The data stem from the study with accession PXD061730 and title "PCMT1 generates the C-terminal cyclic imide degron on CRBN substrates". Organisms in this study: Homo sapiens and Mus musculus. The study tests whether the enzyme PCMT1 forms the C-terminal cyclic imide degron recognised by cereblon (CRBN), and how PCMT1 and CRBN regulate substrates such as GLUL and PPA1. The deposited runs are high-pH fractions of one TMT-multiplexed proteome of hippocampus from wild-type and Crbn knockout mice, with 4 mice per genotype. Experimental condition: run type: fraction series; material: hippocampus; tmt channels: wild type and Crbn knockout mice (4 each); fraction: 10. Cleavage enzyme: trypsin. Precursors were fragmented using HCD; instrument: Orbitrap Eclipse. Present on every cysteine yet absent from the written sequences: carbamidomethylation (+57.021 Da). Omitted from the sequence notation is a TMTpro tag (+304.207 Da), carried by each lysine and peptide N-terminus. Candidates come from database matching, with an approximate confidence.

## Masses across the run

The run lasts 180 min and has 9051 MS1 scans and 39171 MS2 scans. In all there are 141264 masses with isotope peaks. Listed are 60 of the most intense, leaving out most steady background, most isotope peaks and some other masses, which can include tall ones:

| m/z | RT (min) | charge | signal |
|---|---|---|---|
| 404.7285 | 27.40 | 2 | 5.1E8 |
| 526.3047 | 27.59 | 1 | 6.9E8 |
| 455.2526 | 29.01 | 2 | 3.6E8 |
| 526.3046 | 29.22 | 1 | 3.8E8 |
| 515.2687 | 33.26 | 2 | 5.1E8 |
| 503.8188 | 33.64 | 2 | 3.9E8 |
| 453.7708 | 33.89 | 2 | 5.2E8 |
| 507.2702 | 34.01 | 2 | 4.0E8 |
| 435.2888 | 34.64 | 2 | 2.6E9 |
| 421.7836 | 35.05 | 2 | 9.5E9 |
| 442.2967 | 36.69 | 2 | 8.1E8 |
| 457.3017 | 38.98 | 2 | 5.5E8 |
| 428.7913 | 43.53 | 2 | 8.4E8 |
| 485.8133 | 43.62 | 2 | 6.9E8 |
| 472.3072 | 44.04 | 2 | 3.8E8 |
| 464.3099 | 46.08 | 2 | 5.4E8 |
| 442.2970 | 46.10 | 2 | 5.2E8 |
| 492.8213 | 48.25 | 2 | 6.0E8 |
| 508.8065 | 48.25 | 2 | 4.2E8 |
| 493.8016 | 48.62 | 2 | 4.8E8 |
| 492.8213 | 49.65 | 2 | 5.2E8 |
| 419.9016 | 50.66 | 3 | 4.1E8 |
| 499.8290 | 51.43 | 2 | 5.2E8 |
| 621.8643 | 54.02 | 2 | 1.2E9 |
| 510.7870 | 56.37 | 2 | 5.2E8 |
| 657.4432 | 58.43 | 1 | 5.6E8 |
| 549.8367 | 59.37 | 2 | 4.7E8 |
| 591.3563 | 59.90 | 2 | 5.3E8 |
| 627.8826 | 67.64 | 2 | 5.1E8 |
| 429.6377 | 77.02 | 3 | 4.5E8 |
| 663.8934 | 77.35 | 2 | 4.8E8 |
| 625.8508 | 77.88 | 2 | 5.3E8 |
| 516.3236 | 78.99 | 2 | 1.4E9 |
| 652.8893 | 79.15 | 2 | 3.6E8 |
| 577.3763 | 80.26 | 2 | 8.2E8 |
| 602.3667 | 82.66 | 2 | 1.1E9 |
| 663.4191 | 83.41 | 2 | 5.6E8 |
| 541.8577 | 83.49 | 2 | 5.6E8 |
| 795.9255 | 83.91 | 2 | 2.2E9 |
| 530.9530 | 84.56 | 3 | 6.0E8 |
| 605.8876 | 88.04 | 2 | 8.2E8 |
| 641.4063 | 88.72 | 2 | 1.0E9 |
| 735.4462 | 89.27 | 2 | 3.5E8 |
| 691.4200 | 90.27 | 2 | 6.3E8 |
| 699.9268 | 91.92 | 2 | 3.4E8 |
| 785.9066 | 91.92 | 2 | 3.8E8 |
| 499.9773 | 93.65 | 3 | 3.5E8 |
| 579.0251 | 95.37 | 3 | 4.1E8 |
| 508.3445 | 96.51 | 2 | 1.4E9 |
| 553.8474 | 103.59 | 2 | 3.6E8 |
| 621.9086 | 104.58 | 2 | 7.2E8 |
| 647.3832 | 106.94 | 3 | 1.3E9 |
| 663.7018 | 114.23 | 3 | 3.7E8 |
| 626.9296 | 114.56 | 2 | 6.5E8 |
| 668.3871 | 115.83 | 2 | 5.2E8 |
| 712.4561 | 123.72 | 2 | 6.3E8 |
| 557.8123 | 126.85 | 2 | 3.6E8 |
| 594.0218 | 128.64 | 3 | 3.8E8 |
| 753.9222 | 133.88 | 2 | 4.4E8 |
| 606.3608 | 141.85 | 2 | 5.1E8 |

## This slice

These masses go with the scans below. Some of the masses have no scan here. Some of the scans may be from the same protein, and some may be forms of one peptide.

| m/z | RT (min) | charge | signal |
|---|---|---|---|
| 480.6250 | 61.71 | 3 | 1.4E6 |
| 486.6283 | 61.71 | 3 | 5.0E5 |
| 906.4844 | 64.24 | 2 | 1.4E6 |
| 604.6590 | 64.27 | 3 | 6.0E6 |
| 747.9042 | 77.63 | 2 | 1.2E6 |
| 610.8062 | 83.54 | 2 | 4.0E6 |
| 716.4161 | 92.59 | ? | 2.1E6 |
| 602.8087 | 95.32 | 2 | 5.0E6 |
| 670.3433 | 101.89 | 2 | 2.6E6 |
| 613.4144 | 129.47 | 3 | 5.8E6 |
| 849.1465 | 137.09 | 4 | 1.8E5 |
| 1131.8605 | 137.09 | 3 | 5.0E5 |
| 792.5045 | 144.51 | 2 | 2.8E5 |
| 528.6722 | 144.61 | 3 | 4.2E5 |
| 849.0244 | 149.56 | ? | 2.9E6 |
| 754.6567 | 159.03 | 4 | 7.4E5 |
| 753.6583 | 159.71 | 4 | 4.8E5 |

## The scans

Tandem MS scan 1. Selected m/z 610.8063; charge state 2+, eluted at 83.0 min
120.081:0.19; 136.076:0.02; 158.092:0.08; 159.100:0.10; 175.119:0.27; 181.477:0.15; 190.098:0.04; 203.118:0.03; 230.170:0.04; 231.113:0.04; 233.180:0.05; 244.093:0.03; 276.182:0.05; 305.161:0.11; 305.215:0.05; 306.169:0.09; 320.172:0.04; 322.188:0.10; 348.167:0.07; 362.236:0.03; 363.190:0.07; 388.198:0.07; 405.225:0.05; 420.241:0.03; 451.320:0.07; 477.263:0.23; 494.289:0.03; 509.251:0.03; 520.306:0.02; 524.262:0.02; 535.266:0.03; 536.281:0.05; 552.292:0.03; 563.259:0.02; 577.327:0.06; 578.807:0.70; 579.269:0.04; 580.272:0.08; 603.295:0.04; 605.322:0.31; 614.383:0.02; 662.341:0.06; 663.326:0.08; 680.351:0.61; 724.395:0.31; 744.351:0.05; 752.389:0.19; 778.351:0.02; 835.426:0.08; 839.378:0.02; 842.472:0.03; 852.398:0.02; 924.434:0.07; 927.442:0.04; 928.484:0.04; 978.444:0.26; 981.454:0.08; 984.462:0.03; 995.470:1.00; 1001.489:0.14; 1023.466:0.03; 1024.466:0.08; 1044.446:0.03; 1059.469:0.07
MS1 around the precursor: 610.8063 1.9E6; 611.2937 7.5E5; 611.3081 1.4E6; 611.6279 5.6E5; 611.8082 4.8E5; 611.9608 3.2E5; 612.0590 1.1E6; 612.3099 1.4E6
Peak annotations: y1 (175.119) | y2 (322.188) | y5 (744.351) | b1 (362.236) | b2 (477.263) | b3 (605.322) | b4 (752.389) | y1-NH3 (158.092) | y2-NH3 (305.161) | y3-CH4SO (405.225) | y4-CH4SO (552.292) | y5-CH4SO (680.351) | b5-CH4SO (835.426) | a3 (577.327) | a4 (724.395) | prec-CH4SO²⁺ (578.807) | immonium F (120.081) | intact tag (305.215)
Likeliest peptide: GDQFM[Oxidation]FR 99%
Source protein: Calcium/calmodulin-dependent protein kinase type IV (Camk4, P08414)

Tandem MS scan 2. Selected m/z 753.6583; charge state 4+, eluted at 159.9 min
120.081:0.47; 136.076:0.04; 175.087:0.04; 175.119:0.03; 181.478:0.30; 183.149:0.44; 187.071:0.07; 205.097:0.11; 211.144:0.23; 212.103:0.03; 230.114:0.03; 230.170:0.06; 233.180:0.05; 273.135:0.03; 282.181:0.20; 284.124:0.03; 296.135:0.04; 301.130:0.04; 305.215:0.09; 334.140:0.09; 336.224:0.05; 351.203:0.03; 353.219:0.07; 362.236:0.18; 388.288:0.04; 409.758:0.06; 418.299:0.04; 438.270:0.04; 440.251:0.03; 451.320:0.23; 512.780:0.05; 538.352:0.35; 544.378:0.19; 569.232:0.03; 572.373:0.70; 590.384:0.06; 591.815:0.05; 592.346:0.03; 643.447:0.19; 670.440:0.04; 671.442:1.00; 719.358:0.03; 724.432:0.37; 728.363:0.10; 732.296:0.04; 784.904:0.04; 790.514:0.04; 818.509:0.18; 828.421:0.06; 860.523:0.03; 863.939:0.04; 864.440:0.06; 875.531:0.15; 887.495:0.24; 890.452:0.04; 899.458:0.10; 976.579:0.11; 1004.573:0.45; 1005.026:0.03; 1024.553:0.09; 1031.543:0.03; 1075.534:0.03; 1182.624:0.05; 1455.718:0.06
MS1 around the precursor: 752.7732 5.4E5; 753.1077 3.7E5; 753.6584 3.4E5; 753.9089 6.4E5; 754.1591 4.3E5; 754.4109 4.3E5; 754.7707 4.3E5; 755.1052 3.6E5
Peak annotations: y1 (451.320) | y2 (538.352) | y3 (724.432) | y4 (887.495) | y5 (1024.553) | y5²⁺ (512.780) | y7 (1182.624) | y7²⁺ (591.815) | y10 (1455.718) | y10²⁺ (728.363) | y11²⁺ (784.904) | y12²⁺ (828.421) | y13²⁺ (863.939) | y14²⁺ (899.458) | b1 (362.236) | b3 (572.373) | b4 (671.442) | b5 (818.509) | b6 (875.531) | b7 (1004.573) | y10-H2O²⁺ (719.358) | y14-H2O²⁺ (890.452) | a3 (544.378) | a4 (643.447) | a5 (790.514) | a7 (976.579) | internal PL-CO (183.149) | internal GE (187.071) | internal FG (205.097) | internal PL (211.144) | internal AAS-H2O (212.103) | internal AAS (230.114) | internal HY-CO (273.135) | internal PIA (282.181) | internal GEP (284.124) | internal GTH (296.135) | internal HY (301.130) | internal FGE (334.140) | internal PIAA (353.219) | internal PIAAS (440.251) | immonium F (120.081) | immonium Y (136.076) | intact tag (305.215) | y13²⁺ 13C (864.440)
Likeliest peptide: GPLVFGEPIAASLGTDGTHYWSK 99%
Source protein: Dihydropyrimidinase-related protein 1 (Crmp1, P97427)

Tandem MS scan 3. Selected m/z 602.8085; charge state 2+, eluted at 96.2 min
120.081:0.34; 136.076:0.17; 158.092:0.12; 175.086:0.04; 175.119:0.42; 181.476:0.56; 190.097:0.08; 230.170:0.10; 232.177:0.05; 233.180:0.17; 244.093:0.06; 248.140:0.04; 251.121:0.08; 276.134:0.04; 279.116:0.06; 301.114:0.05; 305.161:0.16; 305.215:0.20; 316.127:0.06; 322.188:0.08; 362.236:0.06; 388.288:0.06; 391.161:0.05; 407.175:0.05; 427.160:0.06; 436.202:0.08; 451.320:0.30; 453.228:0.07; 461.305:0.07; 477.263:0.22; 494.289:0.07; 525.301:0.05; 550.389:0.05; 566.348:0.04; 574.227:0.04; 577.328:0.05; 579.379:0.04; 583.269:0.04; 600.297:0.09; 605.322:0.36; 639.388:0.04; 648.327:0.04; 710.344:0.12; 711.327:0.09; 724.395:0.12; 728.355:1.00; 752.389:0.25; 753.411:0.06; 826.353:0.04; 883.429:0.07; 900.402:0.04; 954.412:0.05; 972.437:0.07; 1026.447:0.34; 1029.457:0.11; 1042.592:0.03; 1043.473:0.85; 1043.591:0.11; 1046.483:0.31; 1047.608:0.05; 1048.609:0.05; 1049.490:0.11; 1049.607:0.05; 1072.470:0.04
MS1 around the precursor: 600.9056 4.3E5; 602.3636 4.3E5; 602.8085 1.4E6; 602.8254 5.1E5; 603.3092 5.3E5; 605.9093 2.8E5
Relative to scan 1, this peptide measures about 16.00 Da lighter. Shared peaks include that scan's b1, b2, b3, b4, y1 and y2. Shifted by that mass: that scan's y5 to 728.355.
Peak annotations: y1 (175.119) | y2 (322.188) | y3 (453.228) | y4 (600.297) | y5 (728.355) | b1 (362.236) | b2 (477.263) | b3 (605.322) | b4 (752.389) | b5 (883.429) | y1-NH3 (158.092) | y2-NH3 (305.161) | y3-NH3 (436.202) | y4-NH3 (583.269) | y5-NH3 (711.327) | y6-NH3 (826.353) | a3 (577.328) | a4 (724.395) | internal DQ (244.093) | internal QF-CO (248.140) | internal FM-CO (251.121) | internal QF (276.134) | internal FM (279.116) | internal DQF (391.161) | internal QFM (407.175) | immonium F (120.081) | intact tag (305.215)
Likeliest peptide: GDQFMFR 99%
Source protein: Calcium/calmodulin-dependent protein kinase type IV (Camk4, P08414)

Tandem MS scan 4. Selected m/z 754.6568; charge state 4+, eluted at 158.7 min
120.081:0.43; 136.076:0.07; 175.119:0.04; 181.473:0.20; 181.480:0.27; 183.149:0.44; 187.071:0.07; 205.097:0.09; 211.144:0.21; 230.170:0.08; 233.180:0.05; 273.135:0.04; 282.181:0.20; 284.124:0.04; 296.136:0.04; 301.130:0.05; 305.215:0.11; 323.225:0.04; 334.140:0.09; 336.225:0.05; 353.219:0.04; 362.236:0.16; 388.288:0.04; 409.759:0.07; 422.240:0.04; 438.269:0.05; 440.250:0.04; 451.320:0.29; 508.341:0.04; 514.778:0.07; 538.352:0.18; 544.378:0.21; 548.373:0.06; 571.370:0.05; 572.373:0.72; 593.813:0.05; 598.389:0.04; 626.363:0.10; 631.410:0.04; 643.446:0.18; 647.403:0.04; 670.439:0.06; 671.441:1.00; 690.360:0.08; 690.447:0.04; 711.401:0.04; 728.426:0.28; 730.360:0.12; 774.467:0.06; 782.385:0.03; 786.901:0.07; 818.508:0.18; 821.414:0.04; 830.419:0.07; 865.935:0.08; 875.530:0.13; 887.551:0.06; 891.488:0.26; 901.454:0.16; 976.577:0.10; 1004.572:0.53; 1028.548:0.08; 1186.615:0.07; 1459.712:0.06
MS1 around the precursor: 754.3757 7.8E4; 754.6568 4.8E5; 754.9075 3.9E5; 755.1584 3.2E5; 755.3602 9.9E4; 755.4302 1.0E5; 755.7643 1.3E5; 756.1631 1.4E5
Relative to scan 2, the neutral mass is about 3.99 Da heavier. Shared peaks include that scan's b1, b3, b4, b5, b6, b7, y1 and y2. Moved by the same mass, divided by the ion's charge: scan 2's y3 to 728.426, y4 to 891.488, y5 to 1028.548, y5²⁺ to 514.778, y7 to 1186.615.
Peak annotations: y1 (451.320) | y2 (538.352) | y3 (728.426) | y4 (891.488) | y5 (1028.548) | y5²⁺ (514.778) | y7 (1186.615) | y7²⁺ (593.813) | y10 (1459.712) | y10²⁺ (730.360) | y11²⁺ (786.901) | y12²⁺ (830.419) | y13²⁺ (865.935) | y14²⁺ (901.454) | b1 (362.236) | b3 (572.373) | b4 (671.441) | b5 (818.508) | b6 (875.530) | b7 (1004.572) | y3-NH3 (711.401) | y12-H2O²⁺ (821.414) | a3 (544.378) | a4 (643.446) | a7 (976.577) | internal PL-CO (183.149) | internal GE (187.071) | internal FG (205.097) | internal PL (211.144) | internal HY-CO (273.135) | internal PIA (282.181) | internal GEP (284.124) | internal GTH (296.136) | internal HY (301.130) | internal FGE (334.140) | internal PIAA (353.219) | internal PIAAS (440.250) | immonium F (120.081) | immonium Y (136.076) | intact tag (305.215)
Likeliest peptide: GPLVFGEPIAASLGTDGTHYW[Trp->Kynurenin]SK 90%
Source protein: Dihydropyrimidinase-related protein 1 (Crmp1, P97427)

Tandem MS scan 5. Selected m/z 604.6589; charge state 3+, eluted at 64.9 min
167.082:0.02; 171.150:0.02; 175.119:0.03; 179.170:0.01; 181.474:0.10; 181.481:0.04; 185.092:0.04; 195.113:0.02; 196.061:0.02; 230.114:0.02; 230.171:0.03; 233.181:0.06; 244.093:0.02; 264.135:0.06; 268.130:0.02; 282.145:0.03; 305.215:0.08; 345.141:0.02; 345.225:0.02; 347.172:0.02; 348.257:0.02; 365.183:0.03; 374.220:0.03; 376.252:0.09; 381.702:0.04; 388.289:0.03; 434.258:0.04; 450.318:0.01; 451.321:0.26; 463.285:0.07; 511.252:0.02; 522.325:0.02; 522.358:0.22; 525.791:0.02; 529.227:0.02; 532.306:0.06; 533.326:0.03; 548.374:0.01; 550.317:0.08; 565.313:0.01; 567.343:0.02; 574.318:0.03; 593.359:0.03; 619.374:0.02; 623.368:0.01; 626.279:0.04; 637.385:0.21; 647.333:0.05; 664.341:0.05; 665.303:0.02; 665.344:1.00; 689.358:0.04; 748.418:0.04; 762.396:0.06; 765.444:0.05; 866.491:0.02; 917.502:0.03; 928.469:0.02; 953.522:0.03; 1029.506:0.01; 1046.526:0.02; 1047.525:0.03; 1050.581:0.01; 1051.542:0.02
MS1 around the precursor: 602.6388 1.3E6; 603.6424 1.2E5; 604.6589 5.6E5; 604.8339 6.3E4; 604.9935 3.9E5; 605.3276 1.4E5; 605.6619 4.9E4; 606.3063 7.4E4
Peak annotations: y1 (451.321) | y2 (522.358) | y3 (637.385) | y4 (765.444) | y5 (866.491) | y6 (953.522) | y7 (1050.581) | y7²⁺ (525.791) | y8²⁺ (574.318) | b1 (376.252) | b2 (463.285) | b3 (550.317) | b4 (665.344) | b5 (762.396) | b8 (1047.525) | y3-H2O (619.374) | y4-NH3 (748.418) | y4-H2O²⁺ (374.220) | y8-H2O²⁺ (565.313) | b3-H2O (532.306) | b4-H2O (647.333) | b7-H2O (928.469) | a1 (348.257) | a3 (522.325) | internal PS-H2O (167.082) | internal PS (185.092) | internal PP (195.113) | internal TQ (230.114) | internal QD (244.093) | internal PPS-H2O (264.135) | internal PPS (282.145) | internal TQD (345.141) | internal PPSTQ (511.252) | internal PSTQD (529.227) | internal PPSTQD (626.279) | intact tag (305.215)
Likeliest peptide: ASSDPPSTQDAK 99%
Source protein: Calcium/calmodulin-dependent protein kinase type IV (Camk4, P08414)

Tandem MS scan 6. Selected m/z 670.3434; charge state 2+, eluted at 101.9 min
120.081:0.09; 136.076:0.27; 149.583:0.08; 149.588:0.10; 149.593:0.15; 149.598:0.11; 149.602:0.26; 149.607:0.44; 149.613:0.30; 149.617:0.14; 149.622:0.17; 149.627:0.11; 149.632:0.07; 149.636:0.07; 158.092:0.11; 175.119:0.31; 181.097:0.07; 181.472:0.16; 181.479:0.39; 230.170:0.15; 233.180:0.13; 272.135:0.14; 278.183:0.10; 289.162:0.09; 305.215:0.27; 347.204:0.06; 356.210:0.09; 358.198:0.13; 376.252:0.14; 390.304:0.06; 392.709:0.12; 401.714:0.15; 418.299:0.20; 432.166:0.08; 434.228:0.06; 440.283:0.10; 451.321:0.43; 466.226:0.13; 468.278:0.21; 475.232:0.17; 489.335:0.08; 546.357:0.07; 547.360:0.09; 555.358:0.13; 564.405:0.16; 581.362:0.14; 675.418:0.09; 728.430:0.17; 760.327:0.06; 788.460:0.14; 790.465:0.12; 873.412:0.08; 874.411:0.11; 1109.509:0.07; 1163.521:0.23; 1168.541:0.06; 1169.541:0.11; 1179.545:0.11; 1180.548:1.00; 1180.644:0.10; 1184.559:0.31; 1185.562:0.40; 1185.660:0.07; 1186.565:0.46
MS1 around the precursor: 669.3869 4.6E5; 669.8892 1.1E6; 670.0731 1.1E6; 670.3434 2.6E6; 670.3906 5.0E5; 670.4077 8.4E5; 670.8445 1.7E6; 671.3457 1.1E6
Peak annotations: y1 (175.119) | y2 (289.162) | b1 (468.278) | b2 (581.362) | b3 (728.430) | y1-NH3 (158.092) | y2-NH3 (272.135) | y3-NH3 (432.166) | a1 (440.283) | immonium F (120.081) | immonium Y (136.076) | intact tag (305.215)
Likeliest peptide: YLFYCNR 95%
Source protein: E3 ubiquitin-protein ligase ARIH1 (Arih1, Q9Z1K5)

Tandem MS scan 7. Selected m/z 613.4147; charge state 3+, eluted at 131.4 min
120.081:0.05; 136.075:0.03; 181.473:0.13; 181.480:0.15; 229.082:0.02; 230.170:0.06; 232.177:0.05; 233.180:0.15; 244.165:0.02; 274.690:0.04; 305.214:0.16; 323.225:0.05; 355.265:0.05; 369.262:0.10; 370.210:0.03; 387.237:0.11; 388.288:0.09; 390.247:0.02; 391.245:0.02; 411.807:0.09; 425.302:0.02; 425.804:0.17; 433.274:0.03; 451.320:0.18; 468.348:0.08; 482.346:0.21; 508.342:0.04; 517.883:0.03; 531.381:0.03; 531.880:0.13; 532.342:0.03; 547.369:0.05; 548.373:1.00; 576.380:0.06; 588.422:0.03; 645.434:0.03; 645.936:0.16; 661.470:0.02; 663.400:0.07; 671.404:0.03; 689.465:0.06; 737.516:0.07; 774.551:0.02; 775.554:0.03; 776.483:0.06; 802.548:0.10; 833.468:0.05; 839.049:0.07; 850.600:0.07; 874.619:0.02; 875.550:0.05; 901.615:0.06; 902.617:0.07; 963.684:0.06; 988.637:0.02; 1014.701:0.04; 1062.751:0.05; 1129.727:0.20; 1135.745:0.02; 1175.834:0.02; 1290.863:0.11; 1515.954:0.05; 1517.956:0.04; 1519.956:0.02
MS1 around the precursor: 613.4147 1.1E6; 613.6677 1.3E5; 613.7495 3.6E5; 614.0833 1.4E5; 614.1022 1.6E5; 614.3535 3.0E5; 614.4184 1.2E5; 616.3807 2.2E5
Peak annotations: y1 (451.320) | y2 (548.373) | y2²⁺ (274.690) | y3 (663.400) | y4 (776.483) | y5 (875.550) | y6 (988.637) | b1 (737.516) | b1²⁺ (369.262) | b2 (850.600) | b2²⁺ (425.804) | b3 (963.684) | b3²⁺ (482.346) | b4 (1062.751) | b4²⁺ (531.880) | b5 (1175.834) | b5²⁺ (588.422) | b6 (1290.863) | b6²⁺ (645.936) | intact tag (305.214)
Likeliest peptide: KLIVLDPK 99%
Source protein: Calcium/calmodulin-dependent protein kinase type IV (Camk4, P08414)

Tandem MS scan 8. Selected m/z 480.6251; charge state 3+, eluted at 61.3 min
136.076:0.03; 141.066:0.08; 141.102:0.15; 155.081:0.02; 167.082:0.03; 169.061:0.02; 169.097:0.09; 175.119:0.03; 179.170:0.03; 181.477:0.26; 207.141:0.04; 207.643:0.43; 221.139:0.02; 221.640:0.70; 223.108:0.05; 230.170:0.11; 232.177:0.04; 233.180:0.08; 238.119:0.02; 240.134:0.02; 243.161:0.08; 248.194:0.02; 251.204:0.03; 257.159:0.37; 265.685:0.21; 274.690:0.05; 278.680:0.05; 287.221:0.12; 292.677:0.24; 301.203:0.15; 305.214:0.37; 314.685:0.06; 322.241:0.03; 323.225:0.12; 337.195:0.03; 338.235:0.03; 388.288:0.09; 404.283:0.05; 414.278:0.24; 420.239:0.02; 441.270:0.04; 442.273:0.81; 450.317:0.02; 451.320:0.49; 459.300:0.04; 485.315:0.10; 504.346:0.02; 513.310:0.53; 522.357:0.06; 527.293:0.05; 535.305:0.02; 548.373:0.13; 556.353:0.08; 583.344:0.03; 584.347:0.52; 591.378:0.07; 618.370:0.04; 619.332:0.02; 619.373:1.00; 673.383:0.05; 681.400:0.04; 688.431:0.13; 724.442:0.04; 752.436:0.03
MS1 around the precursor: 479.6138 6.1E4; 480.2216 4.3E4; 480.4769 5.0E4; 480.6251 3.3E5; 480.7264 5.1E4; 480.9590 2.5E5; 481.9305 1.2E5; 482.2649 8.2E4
Peak annotations: y1 (451.320) | y2 (522.357) | y3 (591.378) | y4 (688.431) | b1 (442.273) | b1²⁺ (221.640) | b2 (513.310) | b2²⁺ (257.159) | b3 (584.347) | b3²⁺ (292.677) | b4 (681.400) | b5 (752.436) | y2-H2O (504.346) | a1 (414.278) | a2 (485.315) | a3 (556.353) | a5 (724.442) | internal S[Dehydrated]A (141.066) | internal AP-CO (141.102) | internal PS[Dehydrated] (167.082) | internal AP (169.097) | internal APS[Dehydrated] (238.119) | internal AAP (240.134) | intact tag (305.214)
Likeliest peptide: HAAPAPS[Dehydrated]AK 90%
Source protein: Dihydropyrimidinase-related protein 1 (Crmp1, P97427)

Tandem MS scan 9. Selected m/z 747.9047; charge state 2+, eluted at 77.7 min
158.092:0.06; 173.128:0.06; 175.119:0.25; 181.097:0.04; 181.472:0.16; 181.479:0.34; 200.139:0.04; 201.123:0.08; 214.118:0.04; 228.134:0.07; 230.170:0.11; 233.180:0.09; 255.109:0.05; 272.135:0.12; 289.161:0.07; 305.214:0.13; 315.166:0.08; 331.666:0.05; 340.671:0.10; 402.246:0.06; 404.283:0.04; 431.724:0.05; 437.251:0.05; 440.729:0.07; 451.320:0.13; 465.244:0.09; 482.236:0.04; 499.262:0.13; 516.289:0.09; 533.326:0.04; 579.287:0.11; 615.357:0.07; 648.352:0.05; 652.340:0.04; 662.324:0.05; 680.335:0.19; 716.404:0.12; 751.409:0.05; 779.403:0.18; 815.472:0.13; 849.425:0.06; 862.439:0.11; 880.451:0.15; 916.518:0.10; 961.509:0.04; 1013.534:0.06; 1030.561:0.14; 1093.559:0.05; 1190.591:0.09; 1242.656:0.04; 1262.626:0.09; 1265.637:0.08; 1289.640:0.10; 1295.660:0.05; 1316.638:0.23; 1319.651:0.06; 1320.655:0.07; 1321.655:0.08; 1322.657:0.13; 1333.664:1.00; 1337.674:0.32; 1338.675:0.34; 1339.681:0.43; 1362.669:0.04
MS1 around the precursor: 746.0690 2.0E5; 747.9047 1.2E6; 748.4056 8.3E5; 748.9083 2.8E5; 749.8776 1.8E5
Peak annotations: y1 (175.119) | y2 (289.161) | y3 (402.246) | y4 (516.289) | y5 (615.357) | y6 (716.404) | y7 (815.472) | y8 (916.518) | y9 (1030.561) | b1 (465.244) | b2 (579.287) | b3 (680.335) | b4 (779.403) | b5 (880.451) | b7 (1093.559) | y1-NH3 (158.092) | y2-NH3 (272.135) | y4-NH3 (499.262) | y9-NH3 (1013.534) | b3-H2O (662.324) | b5-H2O (862.439) | b6-H2O (961.509) | a1 (437.251) | a3 (652.340) | a4 (751.409) | internal NTV (315.166) | intact tag (305.214)
Likeliest peptide: CNTVTVNLNR 99%
Source protein: Autophagy-related protein 2 homolog B (Atg2b, Q80XK6)

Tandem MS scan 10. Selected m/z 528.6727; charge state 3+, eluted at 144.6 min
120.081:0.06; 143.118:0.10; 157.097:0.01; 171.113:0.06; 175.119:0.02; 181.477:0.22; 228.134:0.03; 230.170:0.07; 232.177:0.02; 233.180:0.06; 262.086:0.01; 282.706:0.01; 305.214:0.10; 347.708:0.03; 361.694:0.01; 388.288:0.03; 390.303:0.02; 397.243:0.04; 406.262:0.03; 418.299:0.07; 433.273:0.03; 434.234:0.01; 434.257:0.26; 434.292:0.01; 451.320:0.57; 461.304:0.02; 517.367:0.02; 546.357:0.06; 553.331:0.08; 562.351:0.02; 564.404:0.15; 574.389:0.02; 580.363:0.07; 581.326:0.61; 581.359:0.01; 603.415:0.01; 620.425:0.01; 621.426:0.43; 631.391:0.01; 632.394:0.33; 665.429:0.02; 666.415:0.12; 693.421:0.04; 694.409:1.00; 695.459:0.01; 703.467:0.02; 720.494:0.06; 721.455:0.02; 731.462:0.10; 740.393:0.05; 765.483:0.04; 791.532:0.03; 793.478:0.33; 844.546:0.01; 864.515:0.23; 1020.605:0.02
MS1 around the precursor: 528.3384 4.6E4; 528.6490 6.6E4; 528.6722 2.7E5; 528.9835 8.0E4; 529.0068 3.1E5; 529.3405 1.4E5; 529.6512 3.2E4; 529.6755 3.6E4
Peak annotations: y1 (451.320) | y2 (564.404) | y2²⁺ (282.706) | y3 (621.426) | y4 (720.494) | y5 (791.532) | b1 (434.257) | b2 (581.326) | b3 (694.409) | b4 (793.478) | b5 (864.515) | b7 (1020.605) | y1-NH3 (434.292) | y3-H2O (603.415) | y4-NH3 (703.467) | a1 (406.262) | a2 (553.331) | a3 (666.415) | a4 (765.483) | internal VA-CO (143.118) | internal VG (157.097) | internal VA (171.113) | internal AVG (228.134) | immonium F (120.081) | intact tag (305.214)
Likeliest peptide: EFLVAVGLK 99%
Source protein: Autophagy-related protein 2 homolog B (Atg2b, Q80XK6)

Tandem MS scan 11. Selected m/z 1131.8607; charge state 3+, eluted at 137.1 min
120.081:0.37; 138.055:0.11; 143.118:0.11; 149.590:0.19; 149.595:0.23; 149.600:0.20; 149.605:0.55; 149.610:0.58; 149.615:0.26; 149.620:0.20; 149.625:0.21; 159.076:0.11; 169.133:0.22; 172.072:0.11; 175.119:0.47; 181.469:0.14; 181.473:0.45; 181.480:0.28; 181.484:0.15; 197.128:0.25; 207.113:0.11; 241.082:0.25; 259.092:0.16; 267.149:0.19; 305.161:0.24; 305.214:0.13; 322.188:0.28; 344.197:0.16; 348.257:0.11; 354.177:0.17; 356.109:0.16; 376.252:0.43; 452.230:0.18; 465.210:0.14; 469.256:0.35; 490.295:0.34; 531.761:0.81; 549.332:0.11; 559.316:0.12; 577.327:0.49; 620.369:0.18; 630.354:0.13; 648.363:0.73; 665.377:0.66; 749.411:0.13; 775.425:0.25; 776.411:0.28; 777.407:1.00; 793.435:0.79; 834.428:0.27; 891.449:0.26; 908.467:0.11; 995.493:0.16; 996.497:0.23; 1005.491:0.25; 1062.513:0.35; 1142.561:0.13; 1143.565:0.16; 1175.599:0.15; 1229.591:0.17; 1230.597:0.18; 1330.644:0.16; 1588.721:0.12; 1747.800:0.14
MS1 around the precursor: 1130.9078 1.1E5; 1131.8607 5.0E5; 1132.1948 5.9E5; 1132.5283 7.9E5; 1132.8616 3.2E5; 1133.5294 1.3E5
Peak annotations: y1 (175.119) | y2 (322.188) | y3 (469.256) | y5 (665.377) | y6 (793.435) | y7 (908.467) | y8 (995.493) | y9 (1142.561) | y10 (1229.591) | y11 (1330.644) | y13 (1588.721) | b1 (376.252) | b2 (490.295) | b3 (577.327) | b4 (648.363) | b5 (777.407) | b6 (834.428) | b7 (891.449) | b8 (1005.491) | b9 (1062.513) | b10 (1175.599) | y2-NH3 (305.161) | y3-NH3 (452.230) | y6-NH3 (776.411) | b3-H2O (559.316) | b4-H2O (630.354) | a1 (348.257) | a3 (549.332) | a4 (620.369) | a5 (749.411) | internal SA (159.076) | internal PV-CO (169.133) | internal GN (172.072) | internal PV (197.128) | internal EE-H2O (241.082) | internal EE (259.092) | internal PVF (344.197) | immonium F (120.081) | intact tag (305.214) | y9 13C (1143.565) | y10 13C (1230.597)
Likeliest peptide: ANSAEGGNGLEEDVSAEETSFSDQPVFFR 99%
Source protein: Autophagy-related protein 2 homolog B (Atg2b, Q80XK6)

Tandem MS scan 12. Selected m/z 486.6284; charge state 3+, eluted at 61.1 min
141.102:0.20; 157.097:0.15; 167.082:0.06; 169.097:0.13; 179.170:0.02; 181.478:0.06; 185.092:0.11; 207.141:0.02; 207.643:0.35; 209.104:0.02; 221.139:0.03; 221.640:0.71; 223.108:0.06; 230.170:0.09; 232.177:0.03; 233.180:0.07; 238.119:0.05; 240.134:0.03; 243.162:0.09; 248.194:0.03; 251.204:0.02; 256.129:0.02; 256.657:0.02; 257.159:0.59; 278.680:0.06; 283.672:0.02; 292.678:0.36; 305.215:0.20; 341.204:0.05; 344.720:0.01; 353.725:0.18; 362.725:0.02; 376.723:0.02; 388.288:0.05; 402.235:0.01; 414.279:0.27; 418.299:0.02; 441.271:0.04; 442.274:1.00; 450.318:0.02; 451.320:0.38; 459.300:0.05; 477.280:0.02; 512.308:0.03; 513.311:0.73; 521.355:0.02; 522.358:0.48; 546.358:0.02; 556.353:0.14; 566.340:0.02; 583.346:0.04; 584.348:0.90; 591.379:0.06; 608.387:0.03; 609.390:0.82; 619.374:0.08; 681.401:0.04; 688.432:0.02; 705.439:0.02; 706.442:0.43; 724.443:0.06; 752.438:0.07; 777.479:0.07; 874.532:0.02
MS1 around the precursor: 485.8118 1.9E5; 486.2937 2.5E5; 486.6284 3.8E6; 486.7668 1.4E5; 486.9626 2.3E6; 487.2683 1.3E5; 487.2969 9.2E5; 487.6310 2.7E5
Relative to scan 8, the neutral mass is about 18.01 Da heavier. The peaks in common include that scan's b2, b2²⁺, b3, b3²⁺, b4, b5, y1 and y2. Moved by the same mass: scan 8's y3 to 609.390, y4 to 706.442.
Peak annotations: y1 (451.320) | y2 (522.358) | y3 (609.390) | y4 (706.442) | y4²⁺ (353.725) | y5 (777.479) | y6 (874.532) | b1 (442.274) | b1²⁺ (221.640) | b2 (513.311) | b2²⁺ (257.159) | b3 (584.348) | b3²⁺ (292.678) | b4 (681.401) | b4²⁺ (341.204) | b5 (752.438) | b5²⁺ (376.723) | y3-H2O (591.379) | y4-H2O (688.432) | y4-H2O²⁺ (344.720) | b3-H2O (566.340) | b3-H2O²⁺ (283.672) | a1 (414.279) | a3 (556.353) | a5 (724.443) | internal AP-CO (141.102) | internal PS-CO (157.097) | internal PS-H2O (167.082) | internal AP (169.097) | internal PS (185.092) | internal APS-H2O (238.119) | internal AAP (240.134) | internal APS (256.129) | intact tag (305.215)
Likeliest peptide: HAAPAPSAK 99%
Source protein: Dihydropyrimidinase-related protein 1 (Crmp1, P97427)

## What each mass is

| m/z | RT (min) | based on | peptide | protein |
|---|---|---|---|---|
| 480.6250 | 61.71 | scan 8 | HAAPAPS[Dehydrated]AK | Crmp1 |
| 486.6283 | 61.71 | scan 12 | HAAPAPSAK | Crmp1 |
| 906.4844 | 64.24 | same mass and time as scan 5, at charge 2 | ASSDPPSTQDAK | Camk4 |
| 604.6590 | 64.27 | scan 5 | ASSDPPSTQDAK | Camk4 |
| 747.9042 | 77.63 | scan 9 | CNTVTVNLNR | Atg2b |
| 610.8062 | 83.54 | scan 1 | GDQFM[Oxidation]FR | Camk4 |
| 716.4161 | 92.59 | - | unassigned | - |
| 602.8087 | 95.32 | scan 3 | GDQFMFR | Camk4 |
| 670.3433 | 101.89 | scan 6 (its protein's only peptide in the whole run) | YLFYCNR | Arih1 (rests on one peptide) |
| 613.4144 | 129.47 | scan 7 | KLIVLDPK | Camk4 |
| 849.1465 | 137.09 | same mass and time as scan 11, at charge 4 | ANSAEGGNGLEEDVSAEETSFSDQPVFFR | Atg2b |
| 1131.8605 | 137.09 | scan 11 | ANSAEGGNGLEEDVSAEETSFSDQPVFFR | Atg2b |
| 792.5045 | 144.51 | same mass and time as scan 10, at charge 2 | EFLVAVGLK | Atg2b |
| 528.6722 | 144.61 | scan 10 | EFLVAVGLK | Atg2b |
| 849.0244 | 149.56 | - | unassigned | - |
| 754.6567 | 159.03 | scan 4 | GPLVFGEPIAASLGTDGTHYW[Trp->Kynurenin]SK | Crmp1 |
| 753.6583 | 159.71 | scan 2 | GPLVFGEPIAASLGTDGTHYWSK | Crmp1 |

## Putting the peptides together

- Scans 1, 3, 5 and 7: 3 peptides of Calcium/calmodulin-dependent protein kinase type IV (Camk4, P08414). These scans cover residues 242-248, 275-282 and 351-362 of its 469 residues.
- Scans 2, 4, 8 and 12: 2 peptides of Dihydropyrimidinase-related protein 1 (Crmp1, P97427). These scans cover residues 271-293 and 512-520 of its 572 residues.
- Scans 9, 10 and 11: 3 peptides of Autophagy-related protein 2 homolog B (Atg2b, Q80XK6). These scans cover residues 1187-1195, 1294-1303 and 1778-1806 of its 2075 residues.